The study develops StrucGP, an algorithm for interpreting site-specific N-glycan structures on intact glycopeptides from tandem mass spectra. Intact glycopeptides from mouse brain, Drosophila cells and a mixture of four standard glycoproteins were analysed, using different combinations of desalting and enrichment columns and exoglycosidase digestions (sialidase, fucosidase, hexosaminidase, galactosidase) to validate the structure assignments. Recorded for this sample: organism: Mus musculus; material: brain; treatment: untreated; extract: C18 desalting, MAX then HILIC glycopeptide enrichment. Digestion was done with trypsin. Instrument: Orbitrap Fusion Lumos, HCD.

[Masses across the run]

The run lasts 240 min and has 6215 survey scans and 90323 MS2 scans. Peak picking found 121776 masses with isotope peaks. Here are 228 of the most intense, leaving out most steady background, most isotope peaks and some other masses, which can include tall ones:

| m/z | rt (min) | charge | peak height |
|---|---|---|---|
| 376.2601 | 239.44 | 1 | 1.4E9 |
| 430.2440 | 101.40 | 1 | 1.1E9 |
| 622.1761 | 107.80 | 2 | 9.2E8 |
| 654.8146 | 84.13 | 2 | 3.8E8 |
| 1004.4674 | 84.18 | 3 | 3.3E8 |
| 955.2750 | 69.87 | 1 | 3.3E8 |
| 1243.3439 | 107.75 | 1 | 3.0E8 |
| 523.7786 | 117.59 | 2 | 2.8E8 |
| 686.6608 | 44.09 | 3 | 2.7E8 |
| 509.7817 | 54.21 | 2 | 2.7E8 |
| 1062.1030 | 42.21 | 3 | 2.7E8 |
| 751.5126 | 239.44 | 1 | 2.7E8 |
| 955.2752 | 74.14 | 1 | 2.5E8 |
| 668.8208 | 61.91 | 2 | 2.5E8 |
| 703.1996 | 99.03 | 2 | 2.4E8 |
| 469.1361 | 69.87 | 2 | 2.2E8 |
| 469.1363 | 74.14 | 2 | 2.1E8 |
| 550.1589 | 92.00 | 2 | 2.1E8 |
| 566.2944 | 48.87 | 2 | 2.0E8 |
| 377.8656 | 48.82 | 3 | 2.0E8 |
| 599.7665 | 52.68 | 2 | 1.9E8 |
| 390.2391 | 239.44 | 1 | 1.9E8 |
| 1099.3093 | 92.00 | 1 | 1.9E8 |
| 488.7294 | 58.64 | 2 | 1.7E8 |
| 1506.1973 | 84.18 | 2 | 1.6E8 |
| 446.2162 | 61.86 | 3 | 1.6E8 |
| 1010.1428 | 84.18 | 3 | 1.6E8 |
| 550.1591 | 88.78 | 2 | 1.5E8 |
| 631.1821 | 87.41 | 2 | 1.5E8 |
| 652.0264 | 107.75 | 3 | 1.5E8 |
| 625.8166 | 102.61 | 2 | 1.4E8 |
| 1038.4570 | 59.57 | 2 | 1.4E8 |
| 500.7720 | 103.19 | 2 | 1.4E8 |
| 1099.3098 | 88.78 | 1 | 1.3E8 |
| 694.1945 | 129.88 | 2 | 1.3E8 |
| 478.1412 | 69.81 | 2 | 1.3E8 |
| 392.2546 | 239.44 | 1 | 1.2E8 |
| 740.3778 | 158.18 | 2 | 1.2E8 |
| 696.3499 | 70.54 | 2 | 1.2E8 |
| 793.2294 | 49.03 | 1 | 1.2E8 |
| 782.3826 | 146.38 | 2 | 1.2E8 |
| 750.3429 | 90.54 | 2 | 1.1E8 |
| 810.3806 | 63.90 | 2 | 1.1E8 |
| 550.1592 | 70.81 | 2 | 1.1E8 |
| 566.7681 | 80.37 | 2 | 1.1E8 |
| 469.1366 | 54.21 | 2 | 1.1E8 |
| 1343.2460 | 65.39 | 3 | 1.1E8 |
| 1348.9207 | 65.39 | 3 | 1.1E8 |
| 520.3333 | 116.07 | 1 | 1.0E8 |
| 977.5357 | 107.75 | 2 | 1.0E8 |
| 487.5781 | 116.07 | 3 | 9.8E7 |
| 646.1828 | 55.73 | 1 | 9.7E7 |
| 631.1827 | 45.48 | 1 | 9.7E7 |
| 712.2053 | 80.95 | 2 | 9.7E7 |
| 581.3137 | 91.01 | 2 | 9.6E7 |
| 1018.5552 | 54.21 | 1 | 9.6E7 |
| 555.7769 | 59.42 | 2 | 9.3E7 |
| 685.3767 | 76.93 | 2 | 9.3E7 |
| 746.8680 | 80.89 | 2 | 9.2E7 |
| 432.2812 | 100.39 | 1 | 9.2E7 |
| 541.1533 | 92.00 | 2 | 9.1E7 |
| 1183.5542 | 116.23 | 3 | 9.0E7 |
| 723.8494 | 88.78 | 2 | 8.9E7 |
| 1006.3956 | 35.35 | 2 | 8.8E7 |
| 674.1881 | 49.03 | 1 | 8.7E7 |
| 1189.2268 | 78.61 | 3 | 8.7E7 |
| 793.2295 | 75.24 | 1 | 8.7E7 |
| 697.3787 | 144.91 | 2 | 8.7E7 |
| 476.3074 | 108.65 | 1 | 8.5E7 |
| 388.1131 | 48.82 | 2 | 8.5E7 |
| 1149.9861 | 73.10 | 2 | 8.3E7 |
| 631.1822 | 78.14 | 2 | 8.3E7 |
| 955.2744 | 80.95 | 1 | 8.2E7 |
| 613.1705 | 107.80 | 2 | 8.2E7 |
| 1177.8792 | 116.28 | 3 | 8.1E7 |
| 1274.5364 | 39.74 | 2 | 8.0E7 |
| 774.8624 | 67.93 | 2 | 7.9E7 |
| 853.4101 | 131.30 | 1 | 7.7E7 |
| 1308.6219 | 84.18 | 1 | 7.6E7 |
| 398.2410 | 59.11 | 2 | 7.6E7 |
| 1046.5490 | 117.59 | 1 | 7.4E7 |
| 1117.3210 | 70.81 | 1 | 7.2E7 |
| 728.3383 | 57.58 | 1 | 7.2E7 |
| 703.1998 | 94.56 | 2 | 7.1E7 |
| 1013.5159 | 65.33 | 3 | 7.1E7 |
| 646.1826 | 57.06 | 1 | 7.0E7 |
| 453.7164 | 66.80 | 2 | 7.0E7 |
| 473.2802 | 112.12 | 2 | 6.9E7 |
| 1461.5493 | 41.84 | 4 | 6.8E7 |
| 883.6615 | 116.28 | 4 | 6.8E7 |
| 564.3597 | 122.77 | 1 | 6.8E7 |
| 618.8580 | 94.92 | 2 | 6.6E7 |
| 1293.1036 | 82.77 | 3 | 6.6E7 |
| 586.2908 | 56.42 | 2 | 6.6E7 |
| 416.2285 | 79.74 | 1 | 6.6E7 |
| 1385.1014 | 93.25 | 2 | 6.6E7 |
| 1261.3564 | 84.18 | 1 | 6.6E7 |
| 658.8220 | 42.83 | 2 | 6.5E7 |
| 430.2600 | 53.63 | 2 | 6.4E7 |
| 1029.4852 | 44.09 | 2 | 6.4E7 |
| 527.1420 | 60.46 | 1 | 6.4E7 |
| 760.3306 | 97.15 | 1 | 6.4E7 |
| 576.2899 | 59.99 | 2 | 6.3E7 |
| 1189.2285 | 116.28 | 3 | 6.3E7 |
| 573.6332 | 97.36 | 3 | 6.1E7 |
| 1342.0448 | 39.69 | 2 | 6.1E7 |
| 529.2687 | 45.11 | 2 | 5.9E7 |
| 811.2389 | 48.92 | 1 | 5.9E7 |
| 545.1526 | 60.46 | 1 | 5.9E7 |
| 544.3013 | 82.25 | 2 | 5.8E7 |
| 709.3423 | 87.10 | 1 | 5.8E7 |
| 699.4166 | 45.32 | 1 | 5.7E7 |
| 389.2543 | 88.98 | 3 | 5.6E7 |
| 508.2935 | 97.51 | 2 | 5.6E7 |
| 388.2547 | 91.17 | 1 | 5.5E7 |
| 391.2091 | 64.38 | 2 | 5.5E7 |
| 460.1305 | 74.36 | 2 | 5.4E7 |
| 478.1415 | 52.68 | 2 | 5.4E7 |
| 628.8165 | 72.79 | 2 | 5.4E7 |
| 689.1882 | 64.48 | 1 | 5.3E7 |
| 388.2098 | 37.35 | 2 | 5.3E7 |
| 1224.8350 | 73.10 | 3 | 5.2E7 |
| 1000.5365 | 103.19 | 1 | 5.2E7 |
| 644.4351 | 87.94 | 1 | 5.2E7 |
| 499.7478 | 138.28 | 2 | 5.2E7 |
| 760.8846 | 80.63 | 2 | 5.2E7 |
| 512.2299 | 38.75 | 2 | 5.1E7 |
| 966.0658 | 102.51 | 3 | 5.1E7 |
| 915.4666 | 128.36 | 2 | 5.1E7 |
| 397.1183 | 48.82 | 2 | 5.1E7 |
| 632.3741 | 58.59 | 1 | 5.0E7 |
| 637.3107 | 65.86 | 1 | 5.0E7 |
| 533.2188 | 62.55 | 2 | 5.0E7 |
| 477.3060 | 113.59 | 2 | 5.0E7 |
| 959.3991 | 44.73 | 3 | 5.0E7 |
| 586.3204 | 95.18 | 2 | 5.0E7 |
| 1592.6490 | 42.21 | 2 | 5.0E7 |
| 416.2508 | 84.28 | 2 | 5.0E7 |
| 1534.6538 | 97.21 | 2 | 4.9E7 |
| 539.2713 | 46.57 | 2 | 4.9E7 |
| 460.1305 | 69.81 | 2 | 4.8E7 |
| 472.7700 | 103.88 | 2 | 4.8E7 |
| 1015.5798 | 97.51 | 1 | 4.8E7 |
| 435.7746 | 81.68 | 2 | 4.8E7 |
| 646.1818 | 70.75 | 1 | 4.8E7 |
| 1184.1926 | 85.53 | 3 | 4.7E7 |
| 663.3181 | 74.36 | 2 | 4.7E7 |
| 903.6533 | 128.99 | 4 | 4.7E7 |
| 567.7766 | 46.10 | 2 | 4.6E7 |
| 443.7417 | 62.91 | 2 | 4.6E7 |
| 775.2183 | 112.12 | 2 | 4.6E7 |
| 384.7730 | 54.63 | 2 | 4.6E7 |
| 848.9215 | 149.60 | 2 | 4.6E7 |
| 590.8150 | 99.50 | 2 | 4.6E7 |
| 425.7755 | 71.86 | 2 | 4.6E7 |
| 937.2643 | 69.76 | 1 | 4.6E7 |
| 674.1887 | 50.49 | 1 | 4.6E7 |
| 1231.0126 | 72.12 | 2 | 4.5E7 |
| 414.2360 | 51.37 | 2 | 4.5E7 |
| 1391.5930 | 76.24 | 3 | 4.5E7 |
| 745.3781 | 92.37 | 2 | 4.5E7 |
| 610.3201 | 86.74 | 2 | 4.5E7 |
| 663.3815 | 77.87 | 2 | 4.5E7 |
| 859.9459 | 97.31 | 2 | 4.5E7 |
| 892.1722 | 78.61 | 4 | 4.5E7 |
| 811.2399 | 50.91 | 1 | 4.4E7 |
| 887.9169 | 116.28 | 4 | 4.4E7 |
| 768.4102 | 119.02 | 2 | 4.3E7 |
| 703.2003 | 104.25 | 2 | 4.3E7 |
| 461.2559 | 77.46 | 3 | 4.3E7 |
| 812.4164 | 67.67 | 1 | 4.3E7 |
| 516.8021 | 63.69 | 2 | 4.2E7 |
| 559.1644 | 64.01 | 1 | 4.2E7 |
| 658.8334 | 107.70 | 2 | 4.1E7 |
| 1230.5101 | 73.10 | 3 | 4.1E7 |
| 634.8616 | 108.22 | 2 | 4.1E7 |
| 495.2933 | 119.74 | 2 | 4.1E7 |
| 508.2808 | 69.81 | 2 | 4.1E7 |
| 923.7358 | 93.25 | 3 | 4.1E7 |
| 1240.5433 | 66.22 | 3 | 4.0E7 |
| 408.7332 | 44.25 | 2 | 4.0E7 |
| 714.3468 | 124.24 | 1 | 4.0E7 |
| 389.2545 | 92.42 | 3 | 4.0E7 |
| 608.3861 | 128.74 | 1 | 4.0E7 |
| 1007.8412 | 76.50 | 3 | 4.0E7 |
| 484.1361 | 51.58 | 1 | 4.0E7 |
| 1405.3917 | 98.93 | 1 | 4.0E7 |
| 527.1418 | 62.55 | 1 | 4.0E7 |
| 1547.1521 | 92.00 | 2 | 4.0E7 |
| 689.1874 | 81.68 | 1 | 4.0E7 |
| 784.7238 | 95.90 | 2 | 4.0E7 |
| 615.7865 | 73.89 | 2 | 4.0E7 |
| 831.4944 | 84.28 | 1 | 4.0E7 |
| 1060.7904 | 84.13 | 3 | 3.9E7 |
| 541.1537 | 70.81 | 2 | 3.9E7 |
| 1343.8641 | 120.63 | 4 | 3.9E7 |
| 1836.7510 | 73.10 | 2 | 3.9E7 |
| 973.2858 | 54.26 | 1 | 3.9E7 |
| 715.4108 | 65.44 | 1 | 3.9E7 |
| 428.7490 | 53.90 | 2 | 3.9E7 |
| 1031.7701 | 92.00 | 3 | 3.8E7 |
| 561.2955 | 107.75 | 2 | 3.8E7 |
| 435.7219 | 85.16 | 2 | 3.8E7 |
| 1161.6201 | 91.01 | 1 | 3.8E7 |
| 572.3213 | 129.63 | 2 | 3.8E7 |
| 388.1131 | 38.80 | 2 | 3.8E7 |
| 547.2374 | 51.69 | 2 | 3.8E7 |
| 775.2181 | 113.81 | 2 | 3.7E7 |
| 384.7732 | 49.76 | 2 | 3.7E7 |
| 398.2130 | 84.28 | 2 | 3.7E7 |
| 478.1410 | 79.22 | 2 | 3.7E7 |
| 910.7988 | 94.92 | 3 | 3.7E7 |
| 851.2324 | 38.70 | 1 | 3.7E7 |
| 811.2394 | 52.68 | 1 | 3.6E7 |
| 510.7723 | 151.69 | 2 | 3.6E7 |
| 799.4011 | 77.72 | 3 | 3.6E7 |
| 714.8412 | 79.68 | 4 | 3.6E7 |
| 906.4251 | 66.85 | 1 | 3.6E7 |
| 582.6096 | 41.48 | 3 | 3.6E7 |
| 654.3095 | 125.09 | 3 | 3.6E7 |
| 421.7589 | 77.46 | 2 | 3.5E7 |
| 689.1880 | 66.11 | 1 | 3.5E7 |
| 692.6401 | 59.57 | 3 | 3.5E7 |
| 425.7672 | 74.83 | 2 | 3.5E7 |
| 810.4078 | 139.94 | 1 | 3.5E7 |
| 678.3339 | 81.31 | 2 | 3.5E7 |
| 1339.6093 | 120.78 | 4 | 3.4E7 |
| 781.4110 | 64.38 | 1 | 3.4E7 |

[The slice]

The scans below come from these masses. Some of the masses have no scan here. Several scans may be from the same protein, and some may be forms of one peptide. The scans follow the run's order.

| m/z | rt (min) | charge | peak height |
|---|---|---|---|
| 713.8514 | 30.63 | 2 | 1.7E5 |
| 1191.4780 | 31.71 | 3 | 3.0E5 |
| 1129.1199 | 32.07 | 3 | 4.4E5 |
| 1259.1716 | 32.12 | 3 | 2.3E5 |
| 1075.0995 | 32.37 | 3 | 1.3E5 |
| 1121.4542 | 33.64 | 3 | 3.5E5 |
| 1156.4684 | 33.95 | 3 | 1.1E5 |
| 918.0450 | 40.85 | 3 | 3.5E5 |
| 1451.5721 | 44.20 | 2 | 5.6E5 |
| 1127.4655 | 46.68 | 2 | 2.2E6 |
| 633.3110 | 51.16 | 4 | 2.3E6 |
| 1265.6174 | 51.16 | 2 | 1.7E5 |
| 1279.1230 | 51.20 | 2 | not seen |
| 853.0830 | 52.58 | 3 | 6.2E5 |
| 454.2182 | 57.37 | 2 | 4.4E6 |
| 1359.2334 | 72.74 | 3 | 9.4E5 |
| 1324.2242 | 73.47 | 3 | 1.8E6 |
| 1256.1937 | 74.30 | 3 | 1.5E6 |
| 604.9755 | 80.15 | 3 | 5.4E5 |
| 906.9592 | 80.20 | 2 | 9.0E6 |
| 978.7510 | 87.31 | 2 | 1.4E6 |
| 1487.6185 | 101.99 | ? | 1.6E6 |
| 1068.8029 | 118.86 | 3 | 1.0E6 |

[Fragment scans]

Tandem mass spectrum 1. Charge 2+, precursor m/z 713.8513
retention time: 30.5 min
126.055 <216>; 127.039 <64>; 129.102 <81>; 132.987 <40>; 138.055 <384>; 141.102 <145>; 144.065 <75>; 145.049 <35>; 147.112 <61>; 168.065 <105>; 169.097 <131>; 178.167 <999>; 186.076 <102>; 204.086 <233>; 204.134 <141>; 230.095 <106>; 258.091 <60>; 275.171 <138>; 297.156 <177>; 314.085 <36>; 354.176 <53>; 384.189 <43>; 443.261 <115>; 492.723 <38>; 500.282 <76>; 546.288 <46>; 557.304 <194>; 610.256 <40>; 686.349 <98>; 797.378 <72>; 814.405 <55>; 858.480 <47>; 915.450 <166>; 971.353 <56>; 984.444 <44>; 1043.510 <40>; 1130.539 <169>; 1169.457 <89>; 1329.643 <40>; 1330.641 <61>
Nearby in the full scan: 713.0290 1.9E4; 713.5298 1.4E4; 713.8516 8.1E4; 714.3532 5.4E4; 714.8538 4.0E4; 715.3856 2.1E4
Potential peptides:
#1 PAQSQTQEGGPAAGK (confidence 0.99)
From: Microtubule-associated protein 6 (Map6, Q7TSJ2)
Peaks accounted for: 557.30 y7, 297.16 b3, 1130.54 y12, 915.45 y10, 141.10 a2, 204.13 y2, 275.17 y3, 169.10 b2, 443.26 y5, 686.35 y8, 129.10 y1-H2O, 500.28 y6, 797.38 y9-NH3, 1330.64 y14 M+1, 147.11 y1, 814.41 y9, 984.44 b10, 384.19 b4, 1043.51 y11, 1329.64 y14

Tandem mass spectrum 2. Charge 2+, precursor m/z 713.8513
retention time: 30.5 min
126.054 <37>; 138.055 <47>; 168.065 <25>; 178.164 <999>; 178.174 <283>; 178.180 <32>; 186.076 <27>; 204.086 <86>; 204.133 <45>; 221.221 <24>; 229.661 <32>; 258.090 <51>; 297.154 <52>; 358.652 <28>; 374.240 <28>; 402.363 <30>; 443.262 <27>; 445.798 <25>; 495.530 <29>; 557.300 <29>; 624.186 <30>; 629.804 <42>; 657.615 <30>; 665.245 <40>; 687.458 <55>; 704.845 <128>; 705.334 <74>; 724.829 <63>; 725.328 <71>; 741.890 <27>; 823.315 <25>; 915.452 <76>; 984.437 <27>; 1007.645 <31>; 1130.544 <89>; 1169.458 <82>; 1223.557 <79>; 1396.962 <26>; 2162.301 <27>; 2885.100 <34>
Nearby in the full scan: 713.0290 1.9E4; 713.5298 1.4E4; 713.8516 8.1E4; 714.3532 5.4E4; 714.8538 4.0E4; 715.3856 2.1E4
The same precursor as scan 1 and at about the same time. Recurring here: that scan's b3, b10, y2, y5, y7, y10 and y12.
Potential peptides:
#1 PAQSQTQEGGPAAGK (confidence 0.90)
From: Microtubule-associated protein 6 (Map6, Q7TSJ2)
Peaks accounted for: 704.85 precursor-H2O++, 1130.54 y12, 1223.56 b13, 915.45 y10, 705.33 precursor-NH3++, 297.15 b3, 204.13 y2, 629.80 y13++, 557.30 y7, 984.44 b10, 443.26 y5

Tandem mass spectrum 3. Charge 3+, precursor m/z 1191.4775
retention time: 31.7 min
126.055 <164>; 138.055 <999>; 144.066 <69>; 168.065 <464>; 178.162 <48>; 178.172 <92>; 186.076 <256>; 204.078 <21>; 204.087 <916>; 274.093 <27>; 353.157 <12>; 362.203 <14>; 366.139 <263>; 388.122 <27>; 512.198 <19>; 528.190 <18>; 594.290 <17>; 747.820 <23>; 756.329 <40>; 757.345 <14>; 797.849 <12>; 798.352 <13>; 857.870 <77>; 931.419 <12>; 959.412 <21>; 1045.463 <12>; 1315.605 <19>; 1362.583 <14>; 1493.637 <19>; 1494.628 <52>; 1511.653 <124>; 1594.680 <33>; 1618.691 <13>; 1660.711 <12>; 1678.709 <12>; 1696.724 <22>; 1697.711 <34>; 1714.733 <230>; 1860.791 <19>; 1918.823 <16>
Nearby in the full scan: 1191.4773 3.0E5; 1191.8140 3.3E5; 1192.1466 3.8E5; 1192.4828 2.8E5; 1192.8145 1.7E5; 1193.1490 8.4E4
Potential peptides:
#1 GGTHNNSSYTMNTK with an N-glycan of about 2061 Da, composition not settled (confidence 0.90)
From: Junctional adhesion molecule B (Jam2, Q9JI59)
Peaks accounted for: 138.06 HexNAc fragment, 204.09 HexNAc, 168.07 HexNAc-2H2O, 366.14 HexHexNAc, 186.08 HexNAc-H2O, 1714.73 Y1, 1511.65 Y0, 857.87 Y1++, 144.07 HexNAc fragment, 756.33 Y0++, 959.41 Y2++, 512.20 HexHexNAcFuc, 1860.79 Y1+Fuc, 528.19 Hex2HexNAc, 594.29 y5, 362.20 y3, 757.35 y6, 1045.46 y9, 931.42 y8, 353.16 b4

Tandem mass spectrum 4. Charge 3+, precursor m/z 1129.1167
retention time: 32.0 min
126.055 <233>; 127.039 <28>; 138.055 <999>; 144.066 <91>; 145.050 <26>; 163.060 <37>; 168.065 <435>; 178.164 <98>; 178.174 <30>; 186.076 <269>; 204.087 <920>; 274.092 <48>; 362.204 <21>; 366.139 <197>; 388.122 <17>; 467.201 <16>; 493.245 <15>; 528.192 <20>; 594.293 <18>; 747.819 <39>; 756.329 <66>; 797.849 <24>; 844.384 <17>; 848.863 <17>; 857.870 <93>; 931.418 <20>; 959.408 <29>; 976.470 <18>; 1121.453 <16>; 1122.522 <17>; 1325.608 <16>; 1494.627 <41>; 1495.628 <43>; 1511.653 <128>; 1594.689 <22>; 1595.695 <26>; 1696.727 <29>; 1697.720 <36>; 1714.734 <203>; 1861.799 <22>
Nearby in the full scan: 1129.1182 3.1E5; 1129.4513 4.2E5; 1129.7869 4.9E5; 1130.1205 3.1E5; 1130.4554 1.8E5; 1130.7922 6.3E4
Potential peptides:
#1 GGTHNNSSYTMNTK with an N-glycan of about 1874 Da, composition not settled (confidence 0.90)
From: Junctional adhesion molecule B (Jam2, Q9JI59)
Peaks accounted for: 138.06 HexNAc fragment, 204.09 HexNAc, 168.07 HexNAc-2H2O, 186.08 HexNAc-H2O, 1714.73 Y1, 366.14 HexHexNAc, 1511.65 Y0, 857.87 Y1++, 144.07 HexNAc fragment, 756.33 Y0++, 959.41 Y2++, 362.20 y3, 528.19 Hex2HexNAc, 931.42 y8, 594.29 y5, 844.38 y7, 467.20 b5, 493.25 y4

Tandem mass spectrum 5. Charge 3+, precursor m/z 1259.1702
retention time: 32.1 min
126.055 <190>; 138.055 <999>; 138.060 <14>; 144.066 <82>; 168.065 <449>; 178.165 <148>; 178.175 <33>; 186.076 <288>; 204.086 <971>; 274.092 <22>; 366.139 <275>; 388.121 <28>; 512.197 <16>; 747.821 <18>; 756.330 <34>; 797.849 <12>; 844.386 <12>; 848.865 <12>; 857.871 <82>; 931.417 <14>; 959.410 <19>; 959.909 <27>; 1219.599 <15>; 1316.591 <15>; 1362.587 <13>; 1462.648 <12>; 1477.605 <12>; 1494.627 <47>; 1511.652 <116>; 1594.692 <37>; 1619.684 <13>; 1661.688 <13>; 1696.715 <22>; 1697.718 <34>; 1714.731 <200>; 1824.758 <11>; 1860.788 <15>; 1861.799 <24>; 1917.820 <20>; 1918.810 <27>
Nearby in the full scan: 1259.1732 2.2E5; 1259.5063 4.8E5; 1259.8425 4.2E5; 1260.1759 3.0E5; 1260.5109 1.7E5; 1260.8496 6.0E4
Potential peptides: unknown

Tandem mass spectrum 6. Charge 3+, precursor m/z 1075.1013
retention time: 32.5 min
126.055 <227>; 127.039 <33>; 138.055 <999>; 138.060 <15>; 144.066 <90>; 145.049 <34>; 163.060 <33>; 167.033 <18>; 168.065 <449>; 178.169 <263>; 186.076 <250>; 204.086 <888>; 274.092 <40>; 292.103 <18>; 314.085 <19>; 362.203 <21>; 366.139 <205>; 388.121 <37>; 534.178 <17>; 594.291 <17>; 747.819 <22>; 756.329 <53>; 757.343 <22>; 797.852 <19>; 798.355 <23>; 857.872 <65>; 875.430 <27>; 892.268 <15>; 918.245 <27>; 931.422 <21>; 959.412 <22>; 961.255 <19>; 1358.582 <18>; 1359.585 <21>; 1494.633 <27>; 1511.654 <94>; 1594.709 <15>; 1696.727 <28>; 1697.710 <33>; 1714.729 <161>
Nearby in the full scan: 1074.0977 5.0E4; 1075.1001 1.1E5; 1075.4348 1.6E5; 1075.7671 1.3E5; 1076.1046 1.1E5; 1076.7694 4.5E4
Potential peptides:
#1 GGTHNNSSYTMNTK, glycosylated (about 1712 Da of glycan, composition uncertain) (confidence 0.90)
From: Junctional adhesion molecule B (Jam2, Q9JI59)
Peaks accounted for: 138.06 HexNAc fragment, 204.09 HexNAc, 168.07 HexNAc-2H2O, 186.08 HexNAc-H2O, 366.14 HexHexNAc, 1714.73 Y1, 1511.65 Y0, 144.07 HexNAc fragment, 857.87 Y1++, 756.33 Y0++, 757.34 y6, 959.41 Y2++, 362.20 y3, 931.42 y8, 594.29 y5

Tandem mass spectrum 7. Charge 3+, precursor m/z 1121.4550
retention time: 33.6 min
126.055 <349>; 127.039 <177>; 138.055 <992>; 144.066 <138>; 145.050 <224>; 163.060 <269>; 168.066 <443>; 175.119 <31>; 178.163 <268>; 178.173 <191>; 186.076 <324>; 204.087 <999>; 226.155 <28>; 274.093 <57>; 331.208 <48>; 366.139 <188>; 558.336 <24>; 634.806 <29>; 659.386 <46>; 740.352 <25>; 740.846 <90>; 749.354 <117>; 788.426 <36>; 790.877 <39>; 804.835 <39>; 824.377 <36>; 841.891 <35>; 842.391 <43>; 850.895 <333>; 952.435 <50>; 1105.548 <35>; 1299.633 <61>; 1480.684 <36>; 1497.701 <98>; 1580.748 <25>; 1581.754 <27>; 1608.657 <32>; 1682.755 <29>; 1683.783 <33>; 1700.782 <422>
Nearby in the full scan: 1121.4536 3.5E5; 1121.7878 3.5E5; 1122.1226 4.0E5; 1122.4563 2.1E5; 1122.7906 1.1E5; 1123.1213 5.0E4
Potential peptides:
#1 TQGDGHN[+1864.6342]ETQVGVR (confidence 0.90)
From: Leucine-rich repeat and immunoglobulin-like domain-containing nogo receptor-interacting protein 3 (Lingo3, Q6GQU6)
Peaks accounted for: 204.09 HexNAc, 138.06 HexNAc fragment, 168.07 HexNAc-2H2O, 1700.78 Y1, 850.90 Y1++, 186.08 HexNAc-H2O, 366.14 HexHexNAc, 144.07 HexNAc fragment, 749.35 Y0++, 1497.70 Y0, 952.44 Y2++, 331.21 y3, 659.39 y6, 788.43 y7, 175.12 y1, 634.81 y12++, 558.34 y5

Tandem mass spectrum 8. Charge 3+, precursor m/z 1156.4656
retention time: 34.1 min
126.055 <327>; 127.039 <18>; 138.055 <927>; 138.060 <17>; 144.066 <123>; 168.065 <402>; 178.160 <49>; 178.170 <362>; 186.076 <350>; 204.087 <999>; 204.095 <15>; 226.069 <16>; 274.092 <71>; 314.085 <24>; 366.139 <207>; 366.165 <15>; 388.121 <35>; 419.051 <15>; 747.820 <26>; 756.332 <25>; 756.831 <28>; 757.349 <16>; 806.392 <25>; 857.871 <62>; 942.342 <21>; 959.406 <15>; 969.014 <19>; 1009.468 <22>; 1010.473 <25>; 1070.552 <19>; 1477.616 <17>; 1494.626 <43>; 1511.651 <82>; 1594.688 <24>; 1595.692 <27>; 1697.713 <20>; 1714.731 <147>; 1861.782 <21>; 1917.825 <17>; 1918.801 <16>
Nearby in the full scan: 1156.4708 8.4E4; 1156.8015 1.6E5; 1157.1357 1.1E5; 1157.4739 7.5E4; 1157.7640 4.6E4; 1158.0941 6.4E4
Potential peptides: no confident match

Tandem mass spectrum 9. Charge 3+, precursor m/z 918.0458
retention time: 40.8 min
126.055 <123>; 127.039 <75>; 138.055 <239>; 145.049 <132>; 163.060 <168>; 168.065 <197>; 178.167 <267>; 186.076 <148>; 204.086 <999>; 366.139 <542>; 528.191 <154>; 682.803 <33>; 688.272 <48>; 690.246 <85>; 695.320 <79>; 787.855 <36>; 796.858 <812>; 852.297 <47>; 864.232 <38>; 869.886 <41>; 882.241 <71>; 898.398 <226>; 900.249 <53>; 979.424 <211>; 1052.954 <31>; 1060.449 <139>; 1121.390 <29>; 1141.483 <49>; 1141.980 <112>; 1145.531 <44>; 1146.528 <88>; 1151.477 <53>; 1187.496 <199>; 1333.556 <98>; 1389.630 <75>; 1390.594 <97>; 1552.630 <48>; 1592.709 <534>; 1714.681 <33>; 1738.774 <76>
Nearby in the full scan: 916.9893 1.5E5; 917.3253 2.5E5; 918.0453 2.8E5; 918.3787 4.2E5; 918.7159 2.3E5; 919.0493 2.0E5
Potential peptides: none found

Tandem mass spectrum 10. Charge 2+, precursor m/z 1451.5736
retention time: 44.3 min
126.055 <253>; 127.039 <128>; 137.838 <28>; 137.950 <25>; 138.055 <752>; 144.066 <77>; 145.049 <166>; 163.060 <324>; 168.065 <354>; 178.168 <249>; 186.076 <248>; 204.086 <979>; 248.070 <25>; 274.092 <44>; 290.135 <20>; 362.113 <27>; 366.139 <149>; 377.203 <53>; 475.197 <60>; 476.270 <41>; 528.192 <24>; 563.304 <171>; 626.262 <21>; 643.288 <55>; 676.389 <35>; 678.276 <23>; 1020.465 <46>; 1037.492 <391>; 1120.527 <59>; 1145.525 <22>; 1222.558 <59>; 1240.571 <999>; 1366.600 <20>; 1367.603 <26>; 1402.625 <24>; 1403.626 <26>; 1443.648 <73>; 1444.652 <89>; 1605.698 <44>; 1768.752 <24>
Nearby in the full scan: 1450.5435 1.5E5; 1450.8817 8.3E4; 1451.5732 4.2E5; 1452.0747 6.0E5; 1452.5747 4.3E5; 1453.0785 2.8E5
Potential peptides:
#1 SC[+57.0215]NISVTEK carrying about 1865 Da of N-glycan of unsettled composition (confidence 0.90)
From: Embigin (Emb, P21995)
Peaks accounted for: 1240.57 Y1, 204.09 HexNAc, 138.06 HexNAc fragment, 1037.49 Y0, 168.07 HexNAc-2H2O, 186.08 HexNAc-H2O, 563.30 y5, 366.14 HexHexNAc, 1444.65 Y2 M+1, 144.07 HexNAc fragment, 1443.65 Y2, 475.20 b4, 643.29 b6-H2O, 377.20 y3, 1605.70 Y3, 476.27 y4, 676.39 y6, 362.11 b3, 248.07 b2, 528.19 Hex2HexNAc

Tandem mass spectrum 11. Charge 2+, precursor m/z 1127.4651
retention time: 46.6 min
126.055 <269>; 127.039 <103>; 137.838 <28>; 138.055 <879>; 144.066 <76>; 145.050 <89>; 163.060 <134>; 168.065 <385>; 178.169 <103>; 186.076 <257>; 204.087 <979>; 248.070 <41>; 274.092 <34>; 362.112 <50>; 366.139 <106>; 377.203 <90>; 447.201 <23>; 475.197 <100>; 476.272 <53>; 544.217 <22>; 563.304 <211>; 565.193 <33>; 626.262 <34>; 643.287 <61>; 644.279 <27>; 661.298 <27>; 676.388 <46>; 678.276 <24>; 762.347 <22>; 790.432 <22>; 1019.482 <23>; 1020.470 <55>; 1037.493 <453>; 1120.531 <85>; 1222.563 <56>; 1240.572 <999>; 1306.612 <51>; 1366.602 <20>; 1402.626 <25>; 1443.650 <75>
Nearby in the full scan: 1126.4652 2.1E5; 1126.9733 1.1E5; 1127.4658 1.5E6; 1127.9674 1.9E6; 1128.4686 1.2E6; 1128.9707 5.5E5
Potential peptides:
#1 SC[+57.0215]N[+1216.4229]ISVTEK (confidence 0.90)
From: Embigin (Emb, P21995)
Peaks accounted for: 1240.57 Y1, 204.09 HexNAc, 138.06 HexNAc fragment, 1037.49 Y0, 168.07 HexNAc-2H2O, 186.08 HexNAc-H2O, 563.30 y5, 366.14 HexHexNAc, 475.20 b4, 377.20 y3, 144.07 HexNAc fragment, 1443.65 Y2, 643.29 b6-H2O, 476.27 y4, 362.11 b3, 676.39 y6, 248.07 b2, 661.30 b6, 447.20 a4, 544.22 b5-H2O, 762.35 b7, 790.43 y7

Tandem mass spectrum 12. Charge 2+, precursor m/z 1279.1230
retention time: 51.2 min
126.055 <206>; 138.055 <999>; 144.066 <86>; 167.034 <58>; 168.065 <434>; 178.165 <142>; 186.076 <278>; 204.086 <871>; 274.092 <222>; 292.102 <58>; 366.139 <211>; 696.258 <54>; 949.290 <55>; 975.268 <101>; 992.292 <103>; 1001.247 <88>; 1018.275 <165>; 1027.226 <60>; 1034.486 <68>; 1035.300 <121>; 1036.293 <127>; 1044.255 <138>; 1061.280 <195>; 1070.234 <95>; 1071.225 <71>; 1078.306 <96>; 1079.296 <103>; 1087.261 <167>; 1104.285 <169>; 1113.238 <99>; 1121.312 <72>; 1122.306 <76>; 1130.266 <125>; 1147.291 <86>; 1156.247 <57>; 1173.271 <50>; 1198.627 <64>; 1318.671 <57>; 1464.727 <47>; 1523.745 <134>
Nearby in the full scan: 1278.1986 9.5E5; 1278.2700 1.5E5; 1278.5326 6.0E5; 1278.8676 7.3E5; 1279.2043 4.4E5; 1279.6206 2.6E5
Potential peptides:
#1 NEGHEEKPLPPAQSQTQEGGPAAGK (confidence 0.60)
From: Microtubule-associated protein 6 (Map6, Q7TSJ2), if the peptide is right
Peaks accounted for: 1523.75 y16, 1034.49 b9, 696.26 b6

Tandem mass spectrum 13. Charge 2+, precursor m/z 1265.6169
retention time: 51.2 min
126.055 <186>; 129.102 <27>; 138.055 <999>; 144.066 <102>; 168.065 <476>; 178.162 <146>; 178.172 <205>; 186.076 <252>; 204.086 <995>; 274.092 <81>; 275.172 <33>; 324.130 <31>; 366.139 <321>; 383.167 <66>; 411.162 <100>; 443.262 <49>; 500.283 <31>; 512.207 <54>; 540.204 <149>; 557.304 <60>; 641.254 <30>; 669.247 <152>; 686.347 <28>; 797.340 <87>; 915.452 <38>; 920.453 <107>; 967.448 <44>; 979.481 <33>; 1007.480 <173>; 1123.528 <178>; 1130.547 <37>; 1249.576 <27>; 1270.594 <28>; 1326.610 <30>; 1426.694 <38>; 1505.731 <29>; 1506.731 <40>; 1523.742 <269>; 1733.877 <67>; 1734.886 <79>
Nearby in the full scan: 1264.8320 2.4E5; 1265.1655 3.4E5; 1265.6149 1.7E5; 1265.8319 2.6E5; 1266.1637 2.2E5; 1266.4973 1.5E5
Compared with scan 1, this peptide measures about 1103.53 Da heavier. The peaks in common include scan 1's y3, y5, y6, y7, y8, y10 and y12.
Potential peptides:
#1 SEGHEEKPLPPAQSQTQEGGPAAGK (confidence 0.99)
From: Microtubule-associated protein 6 (Map6, Q7TSJ2)
Peaks accounted for: 1523.74 y16, 1007.48 b9, 669.25 b6, 540.20 b5, 411.16 b4, 797.34 b7, 1734.89 y18 M+1, 1733.88 y18, 383.17 a4, 557.30 y7, 512.21 a5, 443.26 y5, 1506.73 y16-H2O M+1, 915.45 y10, 1426.69 y15, 1130.55 y12, 979.48 a9, 275.17 y3, 500.28 y6, 324.13 internal EGH, 641.25 a6, 1505.73 y16-H2O, 686.35 y8, 129.10 y1-H2O

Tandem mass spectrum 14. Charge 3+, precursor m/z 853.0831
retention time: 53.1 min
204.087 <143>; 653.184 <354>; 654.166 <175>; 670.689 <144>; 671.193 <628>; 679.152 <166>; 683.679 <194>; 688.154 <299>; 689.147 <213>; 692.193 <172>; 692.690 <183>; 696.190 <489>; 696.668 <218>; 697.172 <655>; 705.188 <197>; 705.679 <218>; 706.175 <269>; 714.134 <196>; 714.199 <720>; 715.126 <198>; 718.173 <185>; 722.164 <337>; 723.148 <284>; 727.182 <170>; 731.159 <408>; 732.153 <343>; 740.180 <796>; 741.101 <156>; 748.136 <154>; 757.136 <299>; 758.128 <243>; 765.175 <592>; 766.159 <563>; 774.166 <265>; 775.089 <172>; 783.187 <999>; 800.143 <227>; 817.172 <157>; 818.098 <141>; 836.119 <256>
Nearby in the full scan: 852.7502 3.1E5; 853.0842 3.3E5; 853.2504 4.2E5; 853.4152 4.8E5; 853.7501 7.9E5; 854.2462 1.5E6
Potential peptides:
#1 NEGHEEKPLPPAQSQTQEGGPAAGK (confidence 0.60)
From: Microtubule-associated protein 6 (Map6, Q7TSJ2), if the peptide is right
Peaks accounted for: none

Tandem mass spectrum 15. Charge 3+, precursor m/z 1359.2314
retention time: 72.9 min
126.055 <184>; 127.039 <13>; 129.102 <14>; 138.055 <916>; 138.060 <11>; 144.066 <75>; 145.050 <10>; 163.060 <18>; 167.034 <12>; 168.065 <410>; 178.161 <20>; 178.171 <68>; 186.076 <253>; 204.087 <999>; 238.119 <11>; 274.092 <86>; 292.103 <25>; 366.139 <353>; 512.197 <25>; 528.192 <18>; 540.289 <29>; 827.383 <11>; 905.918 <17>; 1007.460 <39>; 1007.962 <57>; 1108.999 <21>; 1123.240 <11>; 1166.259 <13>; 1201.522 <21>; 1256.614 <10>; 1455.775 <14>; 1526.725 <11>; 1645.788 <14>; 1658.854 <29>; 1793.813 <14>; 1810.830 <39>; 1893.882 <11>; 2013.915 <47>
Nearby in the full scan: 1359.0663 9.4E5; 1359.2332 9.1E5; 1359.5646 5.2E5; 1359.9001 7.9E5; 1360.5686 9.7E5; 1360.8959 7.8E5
Potential peptides: no confident match

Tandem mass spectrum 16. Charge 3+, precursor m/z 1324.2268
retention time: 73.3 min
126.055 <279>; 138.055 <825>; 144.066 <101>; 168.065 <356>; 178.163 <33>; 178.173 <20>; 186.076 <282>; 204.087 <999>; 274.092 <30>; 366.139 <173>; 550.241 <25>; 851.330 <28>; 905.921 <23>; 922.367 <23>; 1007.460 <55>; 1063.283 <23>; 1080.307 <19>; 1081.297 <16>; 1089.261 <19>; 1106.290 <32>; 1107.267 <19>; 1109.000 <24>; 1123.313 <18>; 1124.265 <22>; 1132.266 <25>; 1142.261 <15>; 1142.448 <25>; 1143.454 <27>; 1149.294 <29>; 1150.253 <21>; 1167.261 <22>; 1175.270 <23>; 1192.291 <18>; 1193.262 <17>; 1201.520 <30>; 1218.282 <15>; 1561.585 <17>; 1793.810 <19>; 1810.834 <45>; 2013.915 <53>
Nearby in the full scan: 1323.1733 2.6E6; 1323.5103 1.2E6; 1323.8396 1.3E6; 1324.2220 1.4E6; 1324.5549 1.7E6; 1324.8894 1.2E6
Potential peptides: unassigned

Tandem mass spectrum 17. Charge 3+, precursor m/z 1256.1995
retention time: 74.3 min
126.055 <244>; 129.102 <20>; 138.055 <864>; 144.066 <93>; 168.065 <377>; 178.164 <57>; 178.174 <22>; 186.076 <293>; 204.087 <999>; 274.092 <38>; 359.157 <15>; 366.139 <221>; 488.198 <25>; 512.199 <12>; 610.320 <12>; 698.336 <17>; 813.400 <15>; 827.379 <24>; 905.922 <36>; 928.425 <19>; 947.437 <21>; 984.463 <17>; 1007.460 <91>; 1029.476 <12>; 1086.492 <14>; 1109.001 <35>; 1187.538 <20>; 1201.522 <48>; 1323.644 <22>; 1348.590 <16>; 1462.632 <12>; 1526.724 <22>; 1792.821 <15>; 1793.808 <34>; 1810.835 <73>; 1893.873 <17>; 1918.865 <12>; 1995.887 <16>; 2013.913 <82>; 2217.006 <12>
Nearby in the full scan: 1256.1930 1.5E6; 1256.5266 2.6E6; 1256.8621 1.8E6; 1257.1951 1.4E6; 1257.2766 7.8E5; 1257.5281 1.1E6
Potential peptides:
#1 KDDEPLETTGDFNTTK plus an N-glycan near 1956 Da; its composition is open (confidence 0.90)
From: Embigin (Emb, P21995)
Peaks accounted for: 204.09 HexNAc, 138.06 HexNAc fragment, 168.07 HexNAc-2H2O, 186.08 HexNAc-H2O, 366.14 HexHexNAc, 144.07 HexNAc fragment, 1007.46 Y1++, 2013.91 Y1, 1810.84 Y0, 1201.52 b11, 905.92 Y0++, 1109.00 Y2++, 488.20 b4, 827.38 b7, 1323.64 y12, 129.10 y1-H2O, 928.43 b8, 984.46 y9, 698.34 b6, 1348.59 b12, 359.16 b3, 1086.49 b10, 1029.48 b9, 1462.63 b13, 610.32 y5, 2217.01 Y2, 512.20 HexHexNAcFuc

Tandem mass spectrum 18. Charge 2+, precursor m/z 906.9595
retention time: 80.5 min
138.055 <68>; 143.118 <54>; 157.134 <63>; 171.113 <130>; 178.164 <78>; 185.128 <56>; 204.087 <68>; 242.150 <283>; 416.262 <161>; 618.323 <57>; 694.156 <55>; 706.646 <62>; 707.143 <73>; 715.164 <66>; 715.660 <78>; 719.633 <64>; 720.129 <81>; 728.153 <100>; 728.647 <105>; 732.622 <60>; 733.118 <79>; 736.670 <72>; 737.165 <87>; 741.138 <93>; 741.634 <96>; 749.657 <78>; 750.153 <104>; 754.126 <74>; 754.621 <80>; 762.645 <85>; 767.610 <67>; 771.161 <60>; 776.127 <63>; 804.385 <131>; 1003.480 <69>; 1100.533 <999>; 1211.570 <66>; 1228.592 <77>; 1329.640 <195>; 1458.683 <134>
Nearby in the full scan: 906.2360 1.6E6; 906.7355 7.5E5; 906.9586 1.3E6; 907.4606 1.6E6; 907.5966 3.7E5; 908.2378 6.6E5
Potential peptides:
#1 AVAIETQPAQGESDAVAR (confidence 0.99)
From: Microtubule-associated protein 6 (Map6, Q7TSJ2)
Peaks accounted for: 1100.53 y11, 242.15 b3, 1329.64 y13, 416.26 y4, 1458.68 y14, 804.39 y8, 171.11 b2, 1228.59 y12, 1003.48 y10, 1211.57 y12-NH3, 157.13 internal AI-CO, 618.32 y6, 185.13 internal AI, 143.12 a2

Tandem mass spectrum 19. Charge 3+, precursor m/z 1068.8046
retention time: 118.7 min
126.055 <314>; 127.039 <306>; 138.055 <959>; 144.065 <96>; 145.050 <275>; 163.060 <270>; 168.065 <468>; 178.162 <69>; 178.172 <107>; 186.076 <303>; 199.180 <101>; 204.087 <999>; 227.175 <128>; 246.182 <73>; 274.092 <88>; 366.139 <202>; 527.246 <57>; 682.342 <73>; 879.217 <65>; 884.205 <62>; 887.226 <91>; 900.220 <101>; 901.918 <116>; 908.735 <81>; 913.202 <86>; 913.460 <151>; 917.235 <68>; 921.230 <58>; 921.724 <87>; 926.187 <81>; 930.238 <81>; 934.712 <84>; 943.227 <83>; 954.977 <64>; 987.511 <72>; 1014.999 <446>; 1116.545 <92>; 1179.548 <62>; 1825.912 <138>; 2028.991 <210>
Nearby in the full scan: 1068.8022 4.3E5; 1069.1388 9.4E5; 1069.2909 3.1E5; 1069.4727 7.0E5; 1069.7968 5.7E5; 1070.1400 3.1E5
Potential peptides:
#1 LLFFDNYEHN[+1378.4757]TSVVK (confidence 0.90)
From: Sodium channel regulatory subunit beta-1 (Scn1b, P97952)
Peaks accounted for: 204.09 HexNAc, 138.06 HexNAc fragment, 168.07 HexNAc-2H2O, 1015.00 Y1++, 186.08 HexNAc-H2O, 2028.99 Y1, 366.14 HexHexNAc, 913.46 b7, 1825.91 Y0, 227.18 b2, 199.18 a2, 144.07 HexNAc fragment, 1116.55 Y2++, 246.18 y2, 1179.55 b9

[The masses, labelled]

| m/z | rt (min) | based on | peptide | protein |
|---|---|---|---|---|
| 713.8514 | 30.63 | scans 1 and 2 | PAQSQTQEGGPAAGK | Map6 |
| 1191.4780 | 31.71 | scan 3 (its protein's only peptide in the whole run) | GGTHNNSSYTMNTK, glycosylated (about 2061 Da of glycan, composition uncertain) | Jam2 (rests on one peptide) |
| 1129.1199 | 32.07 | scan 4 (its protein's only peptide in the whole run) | GGTHNNSSYTMNTK with an N-glycan of about 1874 Da, composition not settled | Jam2 (rests on one peptide) |
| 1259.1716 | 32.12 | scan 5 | unlabelled | - |
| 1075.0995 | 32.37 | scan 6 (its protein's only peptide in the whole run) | GGTHNNSSYTMNTK carrying about 1712 Da of N-glycan of unsettled composition | Jam2 (rests on one peptide) |
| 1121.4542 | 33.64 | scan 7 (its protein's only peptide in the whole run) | TQGDGHN[+1864.6342]ETQVGVR | Lingo3 (rests on one peptide) |
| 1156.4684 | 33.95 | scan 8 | unlabelled | - |
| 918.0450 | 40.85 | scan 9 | unlabelled | - |
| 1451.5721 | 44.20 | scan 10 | SC[+57.0215]NISVTEK with an N-glycan of about 1865 Da, composition not settled | Emb |
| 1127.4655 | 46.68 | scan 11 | SC[+57.0215]N[+1216.4229]ISVTEK | Emb |
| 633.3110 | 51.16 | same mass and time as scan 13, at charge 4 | SEGHEEKPLPPAQSQTQEGGPAAGK | Map6 |
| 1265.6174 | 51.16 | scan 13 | SEGHEEKPLPPAQSQTQEGGPAAGK | Map6 |
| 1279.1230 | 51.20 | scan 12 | NEGHEEKPLPPAQSQTQEGGPAAGK (uncertain) | Map6, if the peptide is right |
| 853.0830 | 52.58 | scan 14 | NEGHEEKPLPPAQSQTQEGGPAAGK (uncertain) | Map6, if the peptide is right |
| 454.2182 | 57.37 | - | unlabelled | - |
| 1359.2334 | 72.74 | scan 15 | unlabelled | - |
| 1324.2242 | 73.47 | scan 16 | unlabelled | - |
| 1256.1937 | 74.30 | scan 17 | KDDEPLETTGDFNTTK, glycosylated (about 1956 Da of glycan, composition uncertain) | Emb |
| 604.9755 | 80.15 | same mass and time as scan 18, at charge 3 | AVAIETQPAQGESDAVAR | Map6 |
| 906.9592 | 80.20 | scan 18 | AVAIETQPAQGESDAVAR | Map6 |
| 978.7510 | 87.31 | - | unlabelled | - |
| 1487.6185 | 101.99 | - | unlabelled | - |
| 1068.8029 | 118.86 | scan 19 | LLFFDNYEHN[+1378.4757]TSVVK | Scn1b |

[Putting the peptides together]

- Scans 1, 2, 13 and 18: 3 peptides of Microtubule-associated protein 6 (Map6, Q7TSJ2). These scans cover residues 60-77, 258-272 and 294-318 of its 906 residues. Scans 12 and 14 may belong here too.
- Scans 10, 11 and 17: 2 peptides of Embigin (Emb, P21995). These scans cover residues 60-68 and 106-121 of its 330 residues.